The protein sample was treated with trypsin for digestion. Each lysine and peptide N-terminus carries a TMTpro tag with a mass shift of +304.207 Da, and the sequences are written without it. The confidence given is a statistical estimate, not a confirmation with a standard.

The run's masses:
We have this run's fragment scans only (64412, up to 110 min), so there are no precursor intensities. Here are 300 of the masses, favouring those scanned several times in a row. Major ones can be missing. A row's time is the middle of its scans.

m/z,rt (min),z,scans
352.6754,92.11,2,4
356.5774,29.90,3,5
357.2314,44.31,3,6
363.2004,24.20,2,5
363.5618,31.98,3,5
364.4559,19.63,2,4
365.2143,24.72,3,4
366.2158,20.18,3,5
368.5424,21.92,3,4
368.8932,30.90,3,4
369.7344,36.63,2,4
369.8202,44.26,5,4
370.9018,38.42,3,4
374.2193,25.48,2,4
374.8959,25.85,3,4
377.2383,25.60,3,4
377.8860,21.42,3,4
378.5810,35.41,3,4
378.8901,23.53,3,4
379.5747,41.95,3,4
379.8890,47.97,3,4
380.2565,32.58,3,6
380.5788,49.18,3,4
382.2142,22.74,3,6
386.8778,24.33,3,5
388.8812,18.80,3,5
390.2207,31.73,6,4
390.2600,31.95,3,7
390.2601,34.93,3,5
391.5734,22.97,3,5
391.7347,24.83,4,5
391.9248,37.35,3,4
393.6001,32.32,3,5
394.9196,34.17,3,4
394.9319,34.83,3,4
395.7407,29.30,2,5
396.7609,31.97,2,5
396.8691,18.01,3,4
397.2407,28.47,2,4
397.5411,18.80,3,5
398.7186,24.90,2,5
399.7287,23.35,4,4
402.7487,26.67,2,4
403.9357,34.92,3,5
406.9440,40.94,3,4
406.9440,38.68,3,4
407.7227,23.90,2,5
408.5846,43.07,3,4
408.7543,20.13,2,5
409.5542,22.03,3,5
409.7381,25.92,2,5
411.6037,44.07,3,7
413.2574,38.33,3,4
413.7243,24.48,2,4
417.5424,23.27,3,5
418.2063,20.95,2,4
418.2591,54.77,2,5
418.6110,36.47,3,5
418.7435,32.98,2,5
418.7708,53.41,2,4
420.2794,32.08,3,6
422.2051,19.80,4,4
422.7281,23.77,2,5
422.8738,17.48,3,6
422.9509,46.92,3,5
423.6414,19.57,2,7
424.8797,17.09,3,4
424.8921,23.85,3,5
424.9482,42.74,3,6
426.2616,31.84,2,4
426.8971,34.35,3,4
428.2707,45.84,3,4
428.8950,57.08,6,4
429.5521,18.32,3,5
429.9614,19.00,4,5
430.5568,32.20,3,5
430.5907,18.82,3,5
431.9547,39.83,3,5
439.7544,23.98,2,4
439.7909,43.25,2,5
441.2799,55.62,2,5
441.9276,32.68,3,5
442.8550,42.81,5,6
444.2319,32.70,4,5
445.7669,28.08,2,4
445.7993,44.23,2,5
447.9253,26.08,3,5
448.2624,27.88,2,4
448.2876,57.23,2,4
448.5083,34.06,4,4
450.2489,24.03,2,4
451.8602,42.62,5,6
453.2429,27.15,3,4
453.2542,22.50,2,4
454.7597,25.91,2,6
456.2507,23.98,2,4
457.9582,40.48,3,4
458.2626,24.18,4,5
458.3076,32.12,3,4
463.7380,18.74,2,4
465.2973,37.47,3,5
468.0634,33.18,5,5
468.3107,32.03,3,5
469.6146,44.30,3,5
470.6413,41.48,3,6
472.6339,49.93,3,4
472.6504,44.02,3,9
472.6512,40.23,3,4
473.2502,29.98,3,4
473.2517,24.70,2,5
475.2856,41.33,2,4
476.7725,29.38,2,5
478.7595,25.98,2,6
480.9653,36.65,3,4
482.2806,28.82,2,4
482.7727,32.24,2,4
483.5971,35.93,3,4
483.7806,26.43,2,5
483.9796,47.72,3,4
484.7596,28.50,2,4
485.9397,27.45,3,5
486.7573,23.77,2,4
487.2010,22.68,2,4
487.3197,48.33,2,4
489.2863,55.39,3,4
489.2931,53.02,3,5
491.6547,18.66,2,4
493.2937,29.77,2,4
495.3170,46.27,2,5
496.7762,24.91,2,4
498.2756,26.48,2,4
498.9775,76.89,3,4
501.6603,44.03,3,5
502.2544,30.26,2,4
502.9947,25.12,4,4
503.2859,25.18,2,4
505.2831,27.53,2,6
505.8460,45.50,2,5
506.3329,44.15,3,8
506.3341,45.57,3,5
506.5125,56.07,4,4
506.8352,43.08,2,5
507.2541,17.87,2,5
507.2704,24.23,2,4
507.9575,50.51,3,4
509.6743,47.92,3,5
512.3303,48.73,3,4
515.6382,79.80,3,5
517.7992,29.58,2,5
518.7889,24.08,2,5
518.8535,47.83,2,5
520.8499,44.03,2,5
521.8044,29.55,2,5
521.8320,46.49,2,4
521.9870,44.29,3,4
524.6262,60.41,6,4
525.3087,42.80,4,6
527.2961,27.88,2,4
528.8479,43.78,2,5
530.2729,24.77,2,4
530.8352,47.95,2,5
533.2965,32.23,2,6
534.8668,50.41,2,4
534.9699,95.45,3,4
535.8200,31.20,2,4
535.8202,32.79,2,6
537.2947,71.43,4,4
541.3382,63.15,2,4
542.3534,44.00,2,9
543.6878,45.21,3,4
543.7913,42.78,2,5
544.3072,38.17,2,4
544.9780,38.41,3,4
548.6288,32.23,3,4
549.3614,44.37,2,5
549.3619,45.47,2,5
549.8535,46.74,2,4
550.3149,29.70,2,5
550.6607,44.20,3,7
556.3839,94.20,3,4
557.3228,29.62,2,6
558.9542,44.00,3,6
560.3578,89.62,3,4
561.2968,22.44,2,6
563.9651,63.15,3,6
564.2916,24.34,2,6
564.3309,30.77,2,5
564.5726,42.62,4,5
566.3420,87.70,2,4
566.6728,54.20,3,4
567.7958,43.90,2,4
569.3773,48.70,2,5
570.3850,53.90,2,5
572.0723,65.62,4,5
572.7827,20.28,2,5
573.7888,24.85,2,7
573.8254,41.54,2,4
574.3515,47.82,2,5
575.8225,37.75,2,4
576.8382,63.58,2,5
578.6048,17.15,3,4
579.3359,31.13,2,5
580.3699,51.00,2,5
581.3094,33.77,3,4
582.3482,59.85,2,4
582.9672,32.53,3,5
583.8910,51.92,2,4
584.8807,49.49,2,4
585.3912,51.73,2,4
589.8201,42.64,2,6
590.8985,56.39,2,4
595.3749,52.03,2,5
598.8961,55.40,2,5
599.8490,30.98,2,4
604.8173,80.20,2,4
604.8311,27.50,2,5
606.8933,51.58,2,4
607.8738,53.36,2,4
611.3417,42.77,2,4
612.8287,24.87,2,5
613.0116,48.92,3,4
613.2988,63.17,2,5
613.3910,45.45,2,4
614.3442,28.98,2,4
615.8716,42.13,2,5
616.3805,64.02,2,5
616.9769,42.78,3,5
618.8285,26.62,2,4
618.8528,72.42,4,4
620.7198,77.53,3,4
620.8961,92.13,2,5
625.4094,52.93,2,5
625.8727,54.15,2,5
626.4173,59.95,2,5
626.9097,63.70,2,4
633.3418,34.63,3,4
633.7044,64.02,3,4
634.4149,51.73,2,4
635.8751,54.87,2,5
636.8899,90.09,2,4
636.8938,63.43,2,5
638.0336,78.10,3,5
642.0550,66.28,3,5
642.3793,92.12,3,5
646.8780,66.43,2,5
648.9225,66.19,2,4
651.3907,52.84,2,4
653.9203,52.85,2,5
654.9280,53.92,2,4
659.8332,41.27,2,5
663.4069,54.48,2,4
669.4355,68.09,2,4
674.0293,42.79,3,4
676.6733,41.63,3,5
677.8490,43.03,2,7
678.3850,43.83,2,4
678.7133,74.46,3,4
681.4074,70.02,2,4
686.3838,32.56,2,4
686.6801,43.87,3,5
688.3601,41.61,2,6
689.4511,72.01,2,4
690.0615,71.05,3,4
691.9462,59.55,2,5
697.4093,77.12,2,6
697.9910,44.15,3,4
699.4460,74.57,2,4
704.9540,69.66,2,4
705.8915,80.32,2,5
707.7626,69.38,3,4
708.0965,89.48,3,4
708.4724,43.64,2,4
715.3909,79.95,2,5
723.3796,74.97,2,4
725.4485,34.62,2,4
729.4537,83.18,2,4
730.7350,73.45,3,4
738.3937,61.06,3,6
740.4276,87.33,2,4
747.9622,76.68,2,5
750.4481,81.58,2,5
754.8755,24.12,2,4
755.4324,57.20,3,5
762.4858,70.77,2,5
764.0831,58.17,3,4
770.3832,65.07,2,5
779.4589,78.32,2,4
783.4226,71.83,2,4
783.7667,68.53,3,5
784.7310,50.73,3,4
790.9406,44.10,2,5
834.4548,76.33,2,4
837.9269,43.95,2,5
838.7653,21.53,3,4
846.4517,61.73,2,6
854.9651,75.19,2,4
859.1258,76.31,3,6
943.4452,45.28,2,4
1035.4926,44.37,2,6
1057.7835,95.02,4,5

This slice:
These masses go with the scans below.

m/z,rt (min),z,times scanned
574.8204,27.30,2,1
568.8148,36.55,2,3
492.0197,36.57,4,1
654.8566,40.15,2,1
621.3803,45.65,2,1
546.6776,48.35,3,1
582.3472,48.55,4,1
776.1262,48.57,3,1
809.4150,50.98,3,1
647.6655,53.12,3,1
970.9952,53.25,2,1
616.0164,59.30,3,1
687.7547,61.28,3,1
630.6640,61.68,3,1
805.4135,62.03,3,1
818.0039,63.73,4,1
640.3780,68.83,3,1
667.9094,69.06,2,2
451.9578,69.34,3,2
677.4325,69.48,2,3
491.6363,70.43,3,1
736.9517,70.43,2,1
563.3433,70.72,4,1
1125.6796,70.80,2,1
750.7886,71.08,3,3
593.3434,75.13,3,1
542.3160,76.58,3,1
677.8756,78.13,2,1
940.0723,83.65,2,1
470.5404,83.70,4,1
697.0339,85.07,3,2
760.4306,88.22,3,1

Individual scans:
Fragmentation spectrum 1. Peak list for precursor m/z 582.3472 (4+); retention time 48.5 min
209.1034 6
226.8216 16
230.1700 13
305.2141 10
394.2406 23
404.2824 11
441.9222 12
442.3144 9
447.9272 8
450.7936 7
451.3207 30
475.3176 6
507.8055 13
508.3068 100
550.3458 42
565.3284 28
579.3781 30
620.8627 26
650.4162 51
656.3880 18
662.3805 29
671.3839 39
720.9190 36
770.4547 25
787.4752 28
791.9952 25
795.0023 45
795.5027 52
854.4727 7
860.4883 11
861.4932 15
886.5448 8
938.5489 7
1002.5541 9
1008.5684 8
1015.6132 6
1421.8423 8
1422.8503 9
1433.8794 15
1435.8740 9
Labelled peaks: 451.32 y1, 579.38 y2, 650.42 y3, 787.48 y4, 394.24 y4^2+, 886.54 y5, 656.39 y9^2+, 450.79 b2^2+, 1015.61 b3, 508.31 b3^2+, 620.86 b5^2+, 671.38 b6^2+, 720.92 b7^2+, 770.45 b8^2+, 662.38 b6-18^2+, 209.10 HA internal, 305.21 tag ion
Peptide: YKDPQTVVHAQK, very high, 99%

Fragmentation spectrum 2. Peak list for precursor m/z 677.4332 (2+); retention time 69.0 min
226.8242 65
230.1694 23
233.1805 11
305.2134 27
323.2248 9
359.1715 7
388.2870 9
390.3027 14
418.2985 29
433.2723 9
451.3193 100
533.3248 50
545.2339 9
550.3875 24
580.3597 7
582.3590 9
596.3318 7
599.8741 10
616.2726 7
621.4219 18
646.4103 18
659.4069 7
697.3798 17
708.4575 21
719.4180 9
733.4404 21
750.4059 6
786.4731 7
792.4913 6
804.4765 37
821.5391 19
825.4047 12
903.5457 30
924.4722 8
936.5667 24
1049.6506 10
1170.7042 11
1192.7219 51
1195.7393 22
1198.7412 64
Labelled peaks: 451.32 y1, 550.39 y2, 621.42 y3, 708.46 y4, 821.54 y5, 936.57 y6, 418.30 b1, 533.32 b2, 646.41 b3, 733.44 b4, 804.48 b5, 903.55 b6, 786.47 b5-18, 390.30 a1, 305.21 tag ion
Peptide: IDLSAVK, very high, 99%

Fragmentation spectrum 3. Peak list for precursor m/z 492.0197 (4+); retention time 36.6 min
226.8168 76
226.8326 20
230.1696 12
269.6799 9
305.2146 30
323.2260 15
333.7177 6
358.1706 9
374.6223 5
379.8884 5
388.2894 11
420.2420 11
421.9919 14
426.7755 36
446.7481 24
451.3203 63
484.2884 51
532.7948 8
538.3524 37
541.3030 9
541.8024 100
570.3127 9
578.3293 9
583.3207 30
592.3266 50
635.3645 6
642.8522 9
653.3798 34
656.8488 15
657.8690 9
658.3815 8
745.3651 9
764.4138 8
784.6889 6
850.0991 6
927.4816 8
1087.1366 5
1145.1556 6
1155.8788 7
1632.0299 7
Labelled peaks: 451.32 y1, 538.35 y2, 269.68 y2^2+, 653.38 y3, 420.24 b1, 426.78 b2^2+, 484.29 b3^2+, 541.80 b4^2+, 592.33 b5^2+, 656.85 b6^2+, 635.36 y3-18, 764.41 y4-18, 532.79 b4-18^2+, 583.32 b5-18^2+, 305.21 tag ion
Peptide: DKDDTEDSK, very high, 99%

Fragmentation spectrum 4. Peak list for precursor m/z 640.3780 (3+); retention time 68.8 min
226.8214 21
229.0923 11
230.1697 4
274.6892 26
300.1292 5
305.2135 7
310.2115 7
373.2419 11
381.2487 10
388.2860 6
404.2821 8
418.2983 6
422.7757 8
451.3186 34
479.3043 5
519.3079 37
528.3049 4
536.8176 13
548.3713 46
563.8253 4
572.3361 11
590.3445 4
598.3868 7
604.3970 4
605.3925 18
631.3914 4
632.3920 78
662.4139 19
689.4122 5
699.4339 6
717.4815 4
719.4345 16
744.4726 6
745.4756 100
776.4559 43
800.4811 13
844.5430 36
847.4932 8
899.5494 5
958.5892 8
Labelled peaks: 451.32 y1, 548.37 y2, 274.69 y2^2+, 605.39 y3, 662.41 y4, 719.43 y5, 776.46 y6, 847.49 y7, 404.28 b1, 519.31 b2, 632.39 b3, 745.48 b4, 844.54 b5, 958.59 b6, 604.40 a3, 717.48 a4, 229.09 NN internal, 300.13 NNA internal, 305.21 tag ion
Peptide: VDILVNNAGGGGPK, very high, 99%

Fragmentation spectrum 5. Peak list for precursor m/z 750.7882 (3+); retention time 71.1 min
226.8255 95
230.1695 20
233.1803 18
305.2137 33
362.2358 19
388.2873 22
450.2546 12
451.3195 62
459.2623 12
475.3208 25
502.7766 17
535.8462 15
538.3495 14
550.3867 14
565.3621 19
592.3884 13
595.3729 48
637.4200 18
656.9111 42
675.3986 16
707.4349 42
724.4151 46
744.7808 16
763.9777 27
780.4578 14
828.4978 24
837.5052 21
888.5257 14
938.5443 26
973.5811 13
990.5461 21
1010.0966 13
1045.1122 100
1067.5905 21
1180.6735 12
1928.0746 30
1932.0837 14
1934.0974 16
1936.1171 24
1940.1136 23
Labelled peaks: 451.32 y1, 538.35 y2, 595.37 y3, 724.42 y4, 837.51 y5, 938.54 y6, 1067.59 y7, 1180.67 y8, 888.53 y10^2+, 362.24 b1, 475.32 b2, 535.85 b4^2+, 592.39 b5^2+, 656.91 b6^2+, 707.43 b7^2+, 763.98 b8^2+, 828.50 b9^2+, 744.78 precursor-18^3+, 305.21 tag ion
Peptide: GIYKLETIEGSK, very high, 99%

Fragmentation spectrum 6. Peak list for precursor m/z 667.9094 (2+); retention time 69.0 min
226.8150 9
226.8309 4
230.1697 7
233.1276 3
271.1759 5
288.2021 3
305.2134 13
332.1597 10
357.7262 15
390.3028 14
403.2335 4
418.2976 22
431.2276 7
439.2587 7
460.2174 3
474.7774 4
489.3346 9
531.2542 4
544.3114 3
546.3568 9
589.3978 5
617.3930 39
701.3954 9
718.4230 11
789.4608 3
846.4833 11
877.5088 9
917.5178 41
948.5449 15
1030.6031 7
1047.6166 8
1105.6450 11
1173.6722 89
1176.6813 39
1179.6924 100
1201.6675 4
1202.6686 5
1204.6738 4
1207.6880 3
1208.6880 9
Labelled peaks: 288.20 y2, 718.42 y6, 789.46 y7, 846.48 y8, 917.52 y9, 418.30 b1, 489.33 b2, 546.36 b3, 617.39 b4, 877.51 b6, 948.54 b7, 1047.62 b8, 271.18 y2-17, 701.40 y6-17, 390.30 a1, 589.40 a4, 332.16 APY internal, 431.23 PYAV internal, 544.31 PYAVL internal, 305.21 tag ion
Peptide: IAGAPYAVLR, very high, 99%

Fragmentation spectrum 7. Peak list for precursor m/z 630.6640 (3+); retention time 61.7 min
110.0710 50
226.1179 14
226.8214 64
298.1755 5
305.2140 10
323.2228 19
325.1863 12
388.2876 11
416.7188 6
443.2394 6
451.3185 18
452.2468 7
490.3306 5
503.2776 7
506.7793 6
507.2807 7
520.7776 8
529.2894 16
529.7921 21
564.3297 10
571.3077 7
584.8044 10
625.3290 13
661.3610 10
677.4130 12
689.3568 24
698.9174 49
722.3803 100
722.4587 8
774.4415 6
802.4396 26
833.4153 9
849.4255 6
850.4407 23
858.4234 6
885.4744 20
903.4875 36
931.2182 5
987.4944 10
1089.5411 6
Labelled peaks: 625.33 y5, 722.38 y6, 850.44 y7, 987.49 y8, 503.28 b2, 689.36 b3, 802.44 b4, 903.49 b5, 520.78 b6^2+, 584.80 b7^2+, 833.42 y7-17, 416.72 y7-18^2+, 885.47 b5-18, 849.43 b12-18^2+, 661.36 a3, 774.44 a4, 226.12 QP internal, 298.18 PSL internal, 110.07 immonium H, 305.21 tag ion
Peptide: Q(-17.03)SWLTHQPSLYSR, moderate, 75%; alternatively anything else, very low, 25%

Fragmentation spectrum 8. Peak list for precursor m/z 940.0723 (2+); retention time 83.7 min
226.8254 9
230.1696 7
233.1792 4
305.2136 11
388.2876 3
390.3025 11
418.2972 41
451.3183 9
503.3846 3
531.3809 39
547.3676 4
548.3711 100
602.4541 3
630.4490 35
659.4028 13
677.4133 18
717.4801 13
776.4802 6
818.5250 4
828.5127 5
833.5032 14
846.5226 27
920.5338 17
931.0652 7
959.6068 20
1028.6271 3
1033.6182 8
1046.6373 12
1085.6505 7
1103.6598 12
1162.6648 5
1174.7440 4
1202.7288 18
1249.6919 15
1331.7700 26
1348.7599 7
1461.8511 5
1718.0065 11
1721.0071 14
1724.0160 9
Labelled peaks: 451.32 y1, 548.37 y2, 677.41 y3, 776.48 y4, 833.50 y5, 920.53 y6, 1033.62 y7, 1162.66 y8, 1249.69 y9, 1348.76 y10, 1461.85 y11, 418.30 b1, 531.38 b2, 630.45 b3, 717.48 b4, 846.52 b5, 959.61 b6, 1046.64 b7, 1103.66 b8, 1202.73 b9, 1331.77 b10, 659.40 y3-18, 828.51 b5-18, 1028.63 b7-18, 1085.65 b8-18, 390.30 a1, 503.38 a2, 602.45 a3, 818.53 a5, 931.07 precursor-18^2+, 305.21 tag ion
Peptide: LLVSELSGVEPK, very high, 99%

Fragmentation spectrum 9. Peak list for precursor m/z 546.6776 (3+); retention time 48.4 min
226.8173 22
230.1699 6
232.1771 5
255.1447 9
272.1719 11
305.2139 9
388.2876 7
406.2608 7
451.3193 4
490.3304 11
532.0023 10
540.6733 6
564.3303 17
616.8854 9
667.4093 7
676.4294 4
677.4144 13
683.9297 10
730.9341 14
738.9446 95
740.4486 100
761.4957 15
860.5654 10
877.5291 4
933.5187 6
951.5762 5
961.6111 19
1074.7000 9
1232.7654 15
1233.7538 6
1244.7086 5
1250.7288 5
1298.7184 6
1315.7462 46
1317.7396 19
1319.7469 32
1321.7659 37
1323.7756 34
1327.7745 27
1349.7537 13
Labelled peaks: 272.17 y2, 761.50 y4, 860.57 y5, 961.61 y6, 1074.70 y7, 1232.77 y9, 616.89 y9^2+, 406.26 b1, 564.33 b3, 677.41 b4, 877.53 b6, 683.93 b8^2+, 255.14 y2-17, 540.67 precursor-18^3+, 305.21 tag ion
Peptide: TGTLTVGKPR, very high, 99%

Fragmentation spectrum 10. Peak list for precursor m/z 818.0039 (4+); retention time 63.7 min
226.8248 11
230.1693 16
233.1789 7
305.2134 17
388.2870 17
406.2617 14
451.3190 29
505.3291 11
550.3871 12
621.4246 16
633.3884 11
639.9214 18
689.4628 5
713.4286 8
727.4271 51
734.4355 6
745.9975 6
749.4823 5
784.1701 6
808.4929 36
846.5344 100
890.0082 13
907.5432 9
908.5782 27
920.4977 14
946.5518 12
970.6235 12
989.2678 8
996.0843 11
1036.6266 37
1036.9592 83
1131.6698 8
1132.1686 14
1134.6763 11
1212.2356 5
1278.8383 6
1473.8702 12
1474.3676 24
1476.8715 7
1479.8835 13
Labelled peaks: 451.32 y1, 550.39 y2, 621.42 y3, 749.48 y4, 846.53 y5, 1278.84 y6, 639.92 y6^2+, 746.00 y8^2+, 908.58 y11^2+, 406.26 b1, 505.33 b2, 633.39 b3, 734.44 b4, 920.50 b6, 727.43 b8^2+, 890.01 b11^2+, 946.55 b12^2+, 996.08 b13^2+, 1212.24 b14^2+, 808.49 b14^3+, 970.62 PVELVK internal, 305.21 tag ion
Peptide: TVQTGETKPVELVKPQAVK, very high, 99%

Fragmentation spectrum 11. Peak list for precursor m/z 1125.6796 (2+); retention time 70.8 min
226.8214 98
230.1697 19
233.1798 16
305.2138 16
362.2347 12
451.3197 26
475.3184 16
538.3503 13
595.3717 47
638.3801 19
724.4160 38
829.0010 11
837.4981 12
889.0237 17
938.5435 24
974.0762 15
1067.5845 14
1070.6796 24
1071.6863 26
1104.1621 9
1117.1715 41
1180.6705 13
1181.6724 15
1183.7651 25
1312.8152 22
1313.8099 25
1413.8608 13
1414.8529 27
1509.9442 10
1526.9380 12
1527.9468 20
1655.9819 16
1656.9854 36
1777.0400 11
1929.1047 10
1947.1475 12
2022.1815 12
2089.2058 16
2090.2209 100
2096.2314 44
Same neutral mass as scan 5, in a different charge state and at about the same time. Recurring here: scan 5's y1, y2, y3, y4, y5, y6, y7 and y8.
Labelled peaks: 451.32 y1, 538.35 y2, 595.37 y3, 724.42 y4, 837.50 y5, 938.54 y6, 1067.58 y7, 1180.67 y8, 362.23 b1, 475.32 b2, 638.38 b3, 1070.68 b4, 1183.77 b5, 1312.82 b6, 1413.86 b7, 1526.94 b8, 1655.98 b9, 1117.17 precursor-17^2+, 305.21 tag ion, 1071.69 b4 13C, 1181.67 y8 13C, 1313.81 b6 13C, 1527.95 b8 13C
Peptide: GIYKLETIEGSK, very high, 99%

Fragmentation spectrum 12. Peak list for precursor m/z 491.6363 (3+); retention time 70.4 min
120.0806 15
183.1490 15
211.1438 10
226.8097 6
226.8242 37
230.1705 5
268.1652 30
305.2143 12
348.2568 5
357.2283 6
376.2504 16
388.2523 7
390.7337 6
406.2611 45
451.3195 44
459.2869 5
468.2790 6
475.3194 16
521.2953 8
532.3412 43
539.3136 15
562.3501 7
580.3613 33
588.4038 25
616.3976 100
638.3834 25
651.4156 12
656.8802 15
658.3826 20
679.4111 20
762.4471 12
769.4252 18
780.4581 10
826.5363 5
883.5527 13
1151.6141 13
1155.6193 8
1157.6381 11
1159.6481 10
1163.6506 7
Labelled peaks: 451.32 y1, 580.36 y2, 376.25 b1, 475.32 b2, 532.34 b3, 679.41 b4, 780.46 b5, 562.35 y2-18, 762.45 b5-18, 348.26 a1, 651.42 a4, 120.08 immonium F, 305.21 tag ion
Peptide: AVGFTLEK, very high, 99%

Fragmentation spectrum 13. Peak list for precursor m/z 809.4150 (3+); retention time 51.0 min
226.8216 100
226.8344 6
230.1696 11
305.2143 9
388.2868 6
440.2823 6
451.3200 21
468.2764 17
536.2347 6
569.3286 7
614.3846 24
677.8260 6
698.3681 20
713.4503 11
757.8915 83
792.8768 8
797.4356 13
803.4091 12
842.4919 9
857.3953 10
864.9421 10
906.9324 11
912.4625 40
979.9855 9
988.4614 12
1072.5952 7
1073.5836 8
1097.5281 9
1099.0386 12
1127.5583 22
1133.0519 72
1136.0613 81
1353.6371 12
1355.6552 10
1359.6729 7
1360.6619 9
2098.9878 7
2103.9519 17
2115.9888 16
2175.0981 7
Labelled peaks: 451.32 y1, 614.38 y2, 713.45 y3, 842.49 y4, 1072.60 y6, 757.89 y10^2+, 864.94 y12^2+, 979.99 y14^2+, 468.28 b1, 569.33 b2, 698.37 b3, 797.44 b4, 912.46 b5, 677.83 b9^2+, 792.88 b11^2+, 857.40 b12^2+, 906.93 b13^2+, 988.46 b14^2+, 440.28 a1, 803.41 precursor-18^3+, 305.21 tag ion
Peptide: YTEVDGNRDTEEVYK, very high, 99%

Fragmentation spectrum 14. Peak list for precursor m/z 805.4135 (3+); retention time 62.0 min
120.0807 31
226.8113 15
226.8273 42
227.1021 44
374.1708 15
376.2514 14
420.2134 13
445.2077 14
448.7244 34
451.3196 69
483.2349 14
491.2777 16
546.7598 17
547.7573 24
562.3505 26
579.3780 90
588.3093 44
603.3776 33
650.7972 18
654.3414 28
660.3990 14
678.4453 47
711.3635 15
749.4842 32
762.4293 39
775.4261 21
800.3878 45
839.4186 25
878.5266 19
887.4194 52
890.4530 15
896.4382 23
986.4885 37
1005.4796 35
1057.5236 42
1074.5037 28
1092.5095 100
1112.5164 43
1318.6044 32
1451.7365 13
Labelled peaks: 451.32 y1, 579.38 y2, 678.45 y3, 749.48 y4, 878.53 y5, 376.25 b1, 603.38 b3, 660.40 b4, 775.43 b5, 890.45 b6, 1005.48 b7, 1092.51 b8, 1318.60 b10, 562.35 y2-17, 1074.50 b8-18, 227.10 PE internal, 374.17 PEF internal, 445.21 PEFA internal, 120.08 immonium F
Peptide: AQVGN(+0.98)DDSPEFAEAVQK, very high, 99%

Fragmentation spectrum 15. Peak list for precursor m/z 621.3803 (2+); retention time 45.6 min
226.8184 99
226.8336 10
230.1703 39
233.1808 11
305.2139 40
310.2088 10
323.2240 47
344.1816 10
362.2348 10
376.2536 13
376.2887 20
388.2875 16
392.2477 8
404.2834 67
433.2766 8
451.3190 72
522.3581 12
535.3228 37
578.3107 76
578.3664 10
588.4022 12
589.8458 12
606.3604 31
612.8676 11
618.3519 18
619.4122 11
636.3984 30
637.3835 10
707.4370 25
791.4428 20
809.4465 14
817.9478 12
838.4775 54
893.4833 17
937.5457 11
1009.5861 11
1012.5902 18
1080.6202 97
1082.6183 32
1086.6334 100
Labelled peaks: 451.32 y1, 522.36 y2, 636.40 y4, 376.25 b1, 606.36 b3, 791.44 b6, 578.37 a3, 612.87 precursor-17^2+, 305.21 tag ion
Peptide: AVMGGAK, high, 90%

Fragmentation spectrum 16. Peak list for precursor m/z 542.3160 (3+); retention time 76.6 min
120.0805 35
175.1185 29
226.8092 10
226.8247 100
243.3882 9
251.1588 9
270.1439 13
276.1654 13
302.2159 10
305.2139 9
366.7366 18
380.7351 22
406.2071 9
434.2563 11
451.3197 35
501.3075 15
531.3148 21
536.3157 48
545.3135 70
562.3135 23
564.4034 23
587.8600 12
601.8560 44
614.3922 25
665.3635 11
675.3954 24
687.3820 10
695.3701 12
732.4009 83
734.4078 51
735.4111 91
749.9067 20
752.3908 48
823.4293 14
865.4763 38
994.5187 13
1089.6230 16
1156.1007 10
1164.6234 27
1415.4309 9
Labelled peaks: 175.12 y1, 276.17 y2, 536.32 y4, 665.36 y5, 752.39 y6, 865.48 y7, 994.52 y8, 1164.62 y10, 380.74 b4^2+, 1089.62 b7, 545.31 b7^2+, 601.86 b8^2+, 675.40 b9^2+, 406.21 y3-17, 501.31 b2-17, 251.16 b2-17^2+, 614.39 b3-17, 120.08 immonium F, 305.21 tag ion
Peptide: RGLELSELFTR, very high, 99%

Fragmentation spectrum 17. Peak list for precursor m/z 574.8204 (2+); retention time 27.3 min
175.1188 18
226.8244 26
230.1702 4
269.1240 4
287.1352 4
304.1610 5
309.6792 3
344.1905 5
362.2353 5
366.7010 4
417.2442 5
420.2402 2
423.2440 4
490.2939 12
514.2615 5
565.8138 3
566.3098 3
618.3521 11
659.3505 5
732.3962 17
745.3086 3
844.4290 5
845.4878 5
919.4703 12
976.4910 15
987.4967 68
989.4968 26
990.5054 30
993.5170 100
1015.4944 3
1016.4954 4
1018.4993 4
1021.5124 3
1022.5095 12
Labelled peaks: 175.12 y1, 304.16 y2, 417.24 y3, 659.35 y5, 362.24 b1, 490.29 b2, 618.35 b3, 732.40 b4, 287.14 y2-17, 514.26 y4-17, 565.81 precursor-18^2+, 566.31 precursor-17^2+
Peptide: GQQNLER, very high, 99%

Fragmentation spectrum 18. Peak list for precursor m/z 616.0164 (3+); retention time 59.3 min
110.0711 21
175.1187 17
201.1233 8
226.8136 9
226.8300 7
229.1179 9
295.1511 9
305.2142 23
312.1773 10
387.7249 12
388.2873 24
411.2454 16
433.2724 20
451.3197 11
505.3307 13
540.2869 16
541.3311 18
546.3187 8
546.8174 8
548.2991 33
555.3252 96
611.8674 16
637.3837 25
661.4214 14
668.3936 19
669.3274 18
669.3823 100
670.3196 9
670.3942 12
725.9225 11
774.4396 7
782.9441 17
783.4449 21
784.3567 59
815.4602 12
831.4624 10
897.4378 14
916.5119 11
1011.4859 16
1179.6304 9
Labelled peaks: 451.32 y1, 637.38 y3, 774.44 y4, 387.72 y4^2+, 831.46 y5, 505.33 b2, 668.39 b3, 815.46 b4, 916.51 b5, 110.07 immonium H, 305.21 tag ion
Peptide: TVYFTVGHGEK, very high, 99%
Further peaks fit a co-eluting peptide: QDEKLDINIDEEVHR (4+), giving 175.12 y1, 312.18 y2, 411.25 y3, 540.29 y4, 548.30 b2, 669.33 y5, 784.36 y6, 897.44 y7, 1011.49 y8

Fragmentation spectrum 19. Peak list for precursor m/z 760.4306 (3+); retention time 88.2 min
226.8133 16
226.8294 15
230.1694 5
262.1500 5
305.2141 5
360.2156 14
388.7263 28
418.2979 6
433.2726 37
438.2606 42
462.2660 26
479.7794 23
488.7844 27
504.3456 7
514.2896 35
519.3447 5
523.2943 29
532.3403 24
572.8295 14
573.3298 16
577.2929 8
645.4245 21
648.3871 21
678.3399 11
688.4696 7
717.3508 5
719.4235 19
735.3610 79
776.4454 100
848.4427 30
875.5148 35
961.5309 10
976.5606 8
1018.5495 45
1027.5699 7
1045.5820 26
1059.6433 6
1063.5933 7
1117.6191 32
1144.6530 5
Labelled peaks: 262.15 y2, 462.27 y4, 577.29 y5, 678.34 y6, 735.36 y7, 848.44 y8, 961.53 y9, 1018.55 y10, 1117.62 y11, 418.30 b1, 519.34 b2, 648.39 b3, 719.42 b4, 776.45 b5, 875.51 b6, 976.56 b7, 1063.59 b8, 717.35 y7-18, 1045.58 b8-18, 1144.65 b9-18, 305.21 tag ion
Peptide: LTEAGVTSVVGLLGTDSISR, very high, 99%

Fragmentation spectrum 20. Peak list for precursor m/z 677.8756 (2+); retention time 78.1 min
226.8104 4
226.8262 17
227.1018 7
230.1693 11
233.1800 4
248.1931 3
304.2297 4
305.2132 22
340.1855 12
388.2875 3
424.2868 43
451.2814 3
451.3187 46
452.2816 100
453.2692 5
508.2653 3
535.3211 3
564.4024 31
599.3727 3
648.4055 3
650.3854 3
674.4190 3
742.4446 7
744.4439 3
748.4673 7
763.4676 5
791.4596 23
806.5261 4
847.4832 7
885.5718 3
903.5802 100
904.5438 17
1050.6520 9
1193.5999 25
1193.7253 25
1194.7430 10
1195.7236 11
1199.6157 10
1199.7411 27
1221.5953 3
Labelled peaks: 508.27 y3, 847.48 b5, 305.21 tag ion
Peptide: LNSVEFWR, low, 60%; alternatively anything else, low, 40%

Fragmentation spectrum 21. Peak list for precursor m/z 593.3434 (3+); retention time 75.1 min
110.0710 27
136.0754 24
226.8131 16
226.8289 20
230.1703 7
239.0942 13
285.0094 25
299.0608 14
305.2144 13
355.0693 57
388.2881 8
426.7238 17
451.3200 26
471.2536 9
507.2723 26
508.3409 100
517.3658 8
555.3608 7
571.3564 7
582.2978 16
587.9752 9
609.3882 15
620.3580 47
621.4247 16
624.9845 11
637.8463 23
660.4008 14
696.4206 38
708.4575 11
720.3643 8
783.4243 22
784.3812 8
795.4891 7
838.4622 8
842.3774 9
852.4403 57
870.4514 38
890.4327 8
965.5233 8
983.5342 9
Labelled peaks: 451.32 y1, 508.34 y2, 609.39 y3, 696.42 y4, 795.49 y5, 507.27 b2, 620.36 b3, 783.42 b4, 870.45 b5, 983.53 b6, 852.44 b5-18, 965.52 b6-18, 136.08 immonium Y, 305.21 tag ion
Peptide: SDLYSLVSTGK, very high, 99%

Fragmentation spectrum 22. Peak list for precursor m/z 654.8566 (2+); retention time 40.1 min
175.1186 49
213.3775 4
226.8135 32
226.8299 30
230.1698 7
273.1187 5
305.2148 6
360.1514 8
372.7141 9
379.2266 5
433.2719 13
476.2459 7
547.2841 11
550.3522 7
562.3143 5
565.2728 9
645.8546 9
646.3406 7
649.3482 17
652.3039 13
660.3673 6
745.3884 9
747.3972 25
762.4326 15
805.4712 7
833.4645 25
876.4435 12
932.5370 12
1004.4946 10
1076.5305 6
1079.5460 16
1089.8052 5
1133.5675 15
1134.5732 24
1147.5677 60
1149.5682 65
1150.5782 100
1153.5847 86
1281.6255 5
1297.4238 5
Labelled peaks: 175.12 y1, 476.25 y4, 547.28 y5, 660.37 y6, 747.40 y7, 876.44 y8, 433.27 b1, 562.31 b2, 649.35 b3, 762.43 b4, 833.46 b5, 932.54 b6, 273.12 y2-17, 360.15 y3-17, 805.47 a5, 645.85 precursor-18^2+, 646.34 precursor-17^2+, 305.21 tag ion
Peptide: QESLAVSDR, very high, 99%

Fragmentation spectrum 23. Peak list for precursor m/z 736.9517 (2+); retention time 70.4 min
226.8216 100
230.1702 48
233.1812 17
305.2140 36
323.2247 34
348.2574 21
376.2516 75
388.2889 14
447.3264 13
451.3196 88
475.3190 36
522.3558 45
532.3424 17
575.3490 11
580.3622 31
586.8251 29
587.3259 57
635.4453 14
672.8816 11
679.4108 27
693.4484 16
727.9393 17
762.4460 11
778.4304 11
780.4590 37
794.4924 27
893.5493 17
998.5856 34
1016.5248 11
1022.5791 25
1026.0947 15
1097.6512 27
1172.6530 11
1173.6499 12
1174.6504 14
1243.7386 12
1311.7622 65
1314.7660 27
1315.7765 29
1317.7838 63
Same neutral mass as scan 12, at another charge and at about the same time. The peaks in common include scan 12's b1, b2, b3, b4, b5, y1 and y2.
Labelled peaks: 451.32 y1, 580.36 y2, 693.45 y3, 794.49 y4, 998.59 y6, 1097.65 y7, 376.25 b1, 475.32 b2, 532.34 b3, 679.41 b4, 780.46 b5, 893.55 b6, 1022.58 b7, 762.45 b5-18, 348.26 a1, 447.33 a2, 727.94 precursor-18^2+, 305.21 tag ion
Peptide: AVGFTLEK, very high, 99%

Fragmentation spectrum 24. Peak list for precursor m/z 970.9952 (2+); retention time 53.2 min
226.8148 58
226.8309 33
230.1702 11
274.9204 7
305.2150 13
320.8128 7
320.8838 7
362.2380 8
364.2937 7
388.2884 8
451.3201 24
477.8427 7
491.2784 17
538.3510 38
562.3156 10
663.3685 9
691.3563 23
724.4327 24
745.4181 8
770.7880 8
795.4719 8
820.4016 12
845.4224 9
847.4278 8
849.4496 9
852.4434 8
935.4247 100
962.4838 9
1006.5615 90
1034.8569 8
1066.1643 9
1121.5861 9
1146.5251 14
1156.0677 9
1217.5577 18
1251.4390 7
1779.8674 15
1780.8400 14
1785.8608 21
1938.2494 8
Labelled peaks: 451.32 y1, 538.35 y2, 724.43 y3, 795.47 y4, 1006.56 y6, 1121.59 y7, 362.24 b1, 491.28 b2, 562.32 b3, 691.36 b4, 820.40 b5, 935.42 b6, 1146.53 b8, 1217.56 b9, 962.48 precursor-17^2+, 305.22 tag ion
Peptide: GEAEEDPNAWSK, very high, 99%

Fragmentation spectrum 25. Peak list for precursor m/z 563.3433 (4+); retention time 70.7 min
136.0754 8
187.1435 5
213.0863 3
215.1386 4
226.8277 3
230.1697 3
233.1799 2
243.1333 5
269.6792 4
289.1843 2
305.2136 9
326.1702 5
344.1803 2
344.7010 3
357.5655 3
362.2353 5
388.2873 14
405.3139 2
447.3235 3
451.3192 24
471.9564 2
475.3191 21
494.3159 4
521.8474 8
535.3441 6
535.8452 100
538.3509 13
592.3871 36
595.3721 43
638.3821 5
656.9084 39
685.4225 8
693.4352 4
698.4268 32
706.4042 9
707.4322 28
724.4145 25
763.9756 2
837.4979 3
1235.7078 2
Same neutral mass as scan 11, at another charge and at about the same time. The peaks in common include that scan's b1, b2, b3, y1, y2, y3, y4 and y5.
Labelled peaks: 451.32 y1, 538.35 y2, 269.68 y2^2+, 595.37 y3, 724.41 y4, 837.50 y5, 362.24 b1, 475.32 b2, 638.38 b3, 535.85 b4^2+, 592.39 b5^2+, 656.91 b6^2+, 707.43 b7^2+, 763.98 b8^2+, 289.18 y3-18^2+, 706.40 y4-18, 698.43 b7-18^2+, 447.32 a2, 187.14 TI-28 internal, 215.14 TI internal, 243.13 LE internal, 326.17 LET-18 internal, 344.18 LET internal, 136.08 immonium Y, 305.21 tag ion
Peptide: GIYKLETIEGSK, very high, 99%

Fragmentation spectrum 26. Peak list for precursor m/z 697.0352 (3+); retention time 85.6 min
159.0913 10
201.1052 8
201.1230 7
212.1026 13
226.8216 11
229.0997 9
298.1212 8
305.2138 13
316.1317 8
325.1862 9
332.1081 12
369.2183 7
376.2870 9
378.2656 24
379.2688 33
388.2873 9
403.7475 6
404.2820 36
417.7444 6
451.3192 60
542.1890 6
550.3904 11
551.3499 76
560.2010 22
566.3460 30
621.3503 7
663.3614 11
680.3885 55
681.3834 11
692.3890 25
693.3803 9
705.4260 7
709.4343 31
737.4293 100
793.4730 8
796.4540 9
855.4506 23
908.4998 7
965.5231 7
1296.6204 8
Labelled peaks: 451.32 y1, 566.35 y2, 680.39 y3, 793.47 y4, 908.50 y5, 404.28 b1, 551.35 b2, 737.43 b3, 965.52 b5, 1296.62 b8, 663.36 y3-17, 376.29 a1, 709.43 a3, 201.11 PM-28 internal, 229.10 PM internal, 298.12 PMS-18 internal, 316.13 PMS internal, 332.11 SED internal, 560.20 PMSED internal, 159.09 immonium W, 305.21 tag ion
Peptide: VFWPMSEDINDK, very high, 99%
Further peaks fit a co-eluting peptide: GGTTAYPNLLDMVK (3+), giving 550.39 y2, 621.35 b4, 692.39 b5, 796.45 y4, 855.45 b6

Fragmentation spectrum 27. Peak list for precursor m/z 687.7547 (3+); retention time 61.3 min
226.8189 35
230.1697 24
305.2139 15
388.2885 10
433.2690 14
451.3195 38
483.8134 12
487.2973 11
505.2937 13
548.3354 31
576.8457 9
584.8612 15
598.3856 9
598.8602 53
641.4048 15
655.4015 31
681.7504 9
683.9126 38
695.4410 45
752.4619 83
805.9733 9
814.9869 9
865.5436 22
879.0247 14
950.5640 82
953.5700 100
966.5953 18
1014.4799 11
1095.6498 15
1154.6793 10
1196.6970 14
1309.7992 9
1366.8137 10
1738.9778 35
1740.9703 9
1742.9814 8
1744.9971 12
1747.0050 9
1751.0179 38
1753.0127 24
Labelled peaks: 451.32 y1, 598.39 y2, 695.44 y3, 752.46 y4, 865.54 y5, 966.60 y6, 814.99 y9^2+, 433.27 b1, 483.81 b3^2+, 1095.65 b4, 548.34 b4^2+, 1196.70 b5, 598.86 b5^2+, 1309.80 b6, 655.40 b6^2+, 1366.81 b7, 683.91 b7^2+, 805.97 b9^2+, 681.75 precursor-18^3+, 305.21 tag ion
Peptide: QKTETLGPFK, very high, 99%

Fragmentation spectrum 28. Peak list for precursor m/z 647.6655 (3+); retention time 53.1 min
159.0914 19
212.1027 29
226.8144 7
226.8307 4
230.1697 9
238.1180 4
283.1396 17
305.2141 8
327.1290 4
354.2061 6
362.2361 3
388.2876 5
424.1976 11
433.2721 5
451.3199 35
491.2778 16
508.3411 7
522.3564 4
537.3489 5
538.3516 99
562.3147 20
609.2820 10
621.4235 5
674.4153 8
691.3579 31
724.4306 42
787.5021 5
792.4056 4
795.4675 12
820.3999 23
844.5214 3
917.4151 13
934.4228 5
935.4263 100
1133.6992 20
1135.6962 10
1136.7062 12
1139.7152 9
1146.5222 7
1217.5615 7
The same neutral mass as scan 24, in a different charge state and at about the same time. Recurring here: scan 24's b5, b6, b8, b9, y1, y2, y3 and y4.
Labelled peaks: 451.32 y1, 538.35 y2, 724.43 y3, 795.47 y4, 362.24 b1, 491.28 b2, 562.31 b3, 691.36 b4, 820.40 b5, 935.43 b6, 1146.52 b8, 1217.56 b9, 354.21 y3-17^2+, 917.42 b6-18, 792.41 a5, 212.10 PN internal, 283.14 PNA internal, 327.13 DPN internal, 159.09 immonium W, 305.21 tag ion
Peptide: GEAEEDPNAWSK, very high, 99%

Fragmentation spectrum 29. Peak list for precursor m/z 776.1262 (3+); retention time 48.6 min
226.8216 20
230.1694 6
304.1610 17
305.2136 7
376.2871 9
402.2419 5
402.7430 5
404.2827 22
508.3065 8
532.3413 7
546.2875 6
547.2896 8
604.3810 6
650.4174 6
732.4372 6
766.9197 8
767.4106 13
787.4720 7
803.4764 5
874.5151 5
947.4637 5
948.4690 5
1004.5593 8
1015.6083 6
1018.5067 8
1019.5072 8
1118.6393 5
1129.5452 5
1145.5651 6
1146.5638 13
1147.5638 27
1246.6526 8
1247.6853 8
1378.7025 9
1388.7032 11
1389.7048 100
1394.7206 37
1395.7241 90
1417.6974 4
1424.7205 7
The same neutral mass as scan 1, in a different charge state and at about the same time. Shared peaks include scan 1's b3, b3^2+, y3 and y4.
Labelled peaks: 650.42 y3, 787.47 y4, 1015.61 b3, 508.31 b3^2+, 874.52 b10^2+, 305.21 tag ion
Peptide: YKDPQTVVHAQK, high, 90%

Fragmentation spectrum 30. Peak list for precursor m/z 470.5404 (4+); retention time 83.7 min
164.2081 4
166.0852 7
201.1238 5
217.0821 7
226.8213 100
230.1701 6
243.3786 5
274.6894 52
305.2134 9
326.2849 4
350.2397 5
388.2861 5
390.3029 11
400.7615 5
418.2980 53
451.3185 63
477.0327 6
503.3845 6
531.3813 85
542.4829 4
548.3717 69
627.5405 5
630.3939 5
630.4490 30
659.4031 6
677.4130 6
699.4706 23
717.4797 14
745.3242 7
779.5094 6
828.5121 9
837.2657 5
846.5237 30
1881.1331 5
Same neutral mass as scan 8, at another charge and at about the same time. Recurring here: that scan's b1, b2, b3, b4, b5, y1, y2 and y3.
Labelled peaks: 451.32 y1, 548.37 y2, 274.69 y2^2+, 677.41 y3, 418.30 b1, 531.38 b2, 630.45 b3, 717.48 b4, 846.52 b5, 659.40 y3-18, 699.47 b4-18, 828.51 b5-18, 390.30 a1, 503.38 a2, 201.12 LS internal, 217.08 SE internal, 305.21 tag ion
Peptide: LLVSELSGVEPK, very high, 99%

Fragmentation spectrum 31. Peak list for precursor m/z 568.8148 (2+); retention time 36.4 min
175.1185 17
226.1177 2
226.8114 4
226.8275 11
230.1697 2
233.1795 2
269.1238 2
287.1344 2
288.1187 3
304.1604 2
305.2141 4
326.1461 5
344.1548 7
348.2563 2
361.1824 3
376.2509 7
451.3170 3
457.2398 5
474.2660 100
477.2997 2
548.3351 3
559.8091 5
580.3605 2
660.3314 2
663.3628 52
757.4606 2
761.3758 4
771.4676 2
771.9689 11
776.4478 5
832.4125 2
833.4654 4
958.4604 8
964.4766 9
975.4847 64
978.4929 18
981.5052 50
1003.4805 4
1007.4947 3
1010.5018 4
Labelled peaks: 175.12 y1, 304.16 y2, 361.18 y3, 474.27 y4, 660.33 y6, 761.38 y7, 376.25 b1, 477.30 b2, 548.34 b3, 663.36 b4, 776.45 b5, 833.47 b6, 287.13 y2-17, 344.15 y3-17, 457.24 y4-17, 348.26 a1, 559.81 precursor-18^2+, 288.12 TAD internal, 305.21 tag ion
Peptide: ATADIGER, very high, 99%

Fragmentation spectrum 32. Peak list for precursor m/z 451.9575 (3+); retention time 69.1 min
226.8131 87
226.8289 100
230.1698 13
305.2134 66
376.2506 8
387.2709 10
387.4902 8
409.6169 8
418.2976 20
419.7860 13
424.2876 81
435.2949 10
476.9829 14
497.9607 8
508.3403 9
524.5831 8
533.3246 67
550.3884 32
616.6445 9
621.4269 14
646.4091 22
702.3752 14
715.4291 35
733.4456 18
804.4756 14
Same neutral mass as scan 2, at another charge and at about the same time. Shared peaks include that scan's b1, b2, b3, b4, b5, y2 and y3.
Labelled peaks: 550.39 y2, 621.43 y3, 418.30 b1, 533.32 b2, 646.41 b3, 733.45 b4, 804.48 b5, 715.43 b4-18, 305.21 tag ion
Peptide: IDLSAVK, very high, 98%

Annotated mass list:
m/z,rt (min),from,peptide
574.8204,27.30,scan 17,GQQNLER
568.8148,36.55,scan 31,ATADIGER
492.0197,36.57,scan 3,DKDDTEDSK
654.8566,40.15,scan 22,QESLAVSDR
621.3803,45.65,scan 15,AVMGGAK
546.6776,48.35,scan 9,TGTLTVGKPR
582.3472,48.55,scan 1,YKDPQTVVHAQK
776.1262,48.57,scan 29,YKDPQTVVHAQK
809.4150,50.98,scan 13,YTEVDGNRDTEEVYK
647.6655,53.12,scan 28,GEAEEDPNAWSK
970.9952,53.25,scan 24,GEAEEDPNAWSK
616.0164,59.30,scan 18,TVYFTVGHGEK
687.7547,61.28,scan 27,QKTETLGPFK
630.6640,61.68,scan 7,Q(-17.03)SWLTHQPSLYSR (uncertain)
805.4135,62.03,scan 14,AQVGN(+0.98)DDSPEFAEAVQK
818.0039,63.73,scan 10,TVQTGETKPVELVKPQAVK
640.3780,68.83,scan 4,VDILVNNAGGGGPK
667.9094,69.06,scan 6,IAGAPYAVLR
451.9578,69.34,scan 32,IDLSAVK
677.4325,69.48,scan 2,IDLSAVK
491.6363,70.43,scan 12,AVGFTLEK
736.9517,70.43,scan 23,AVGFTLEK
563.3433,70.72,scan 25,GIYKLETIEGSK
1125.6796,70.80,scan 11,GIYKLETIEGSK
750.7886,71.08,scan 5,GIYKLETIEGSK
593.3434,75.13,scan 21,SDLYSLVSTGK
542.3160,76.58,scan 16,RGLELSELFTR
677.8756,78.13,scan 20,LNSVEFWR (uncertain)
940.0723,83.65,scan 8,LLVSELSGVEPK
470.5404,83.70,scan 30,LLVSELSGVEPK
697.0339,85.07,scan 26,VFWPMSEDINDK
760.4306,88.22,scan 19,LTEAGVTSVVGLLGTDSISR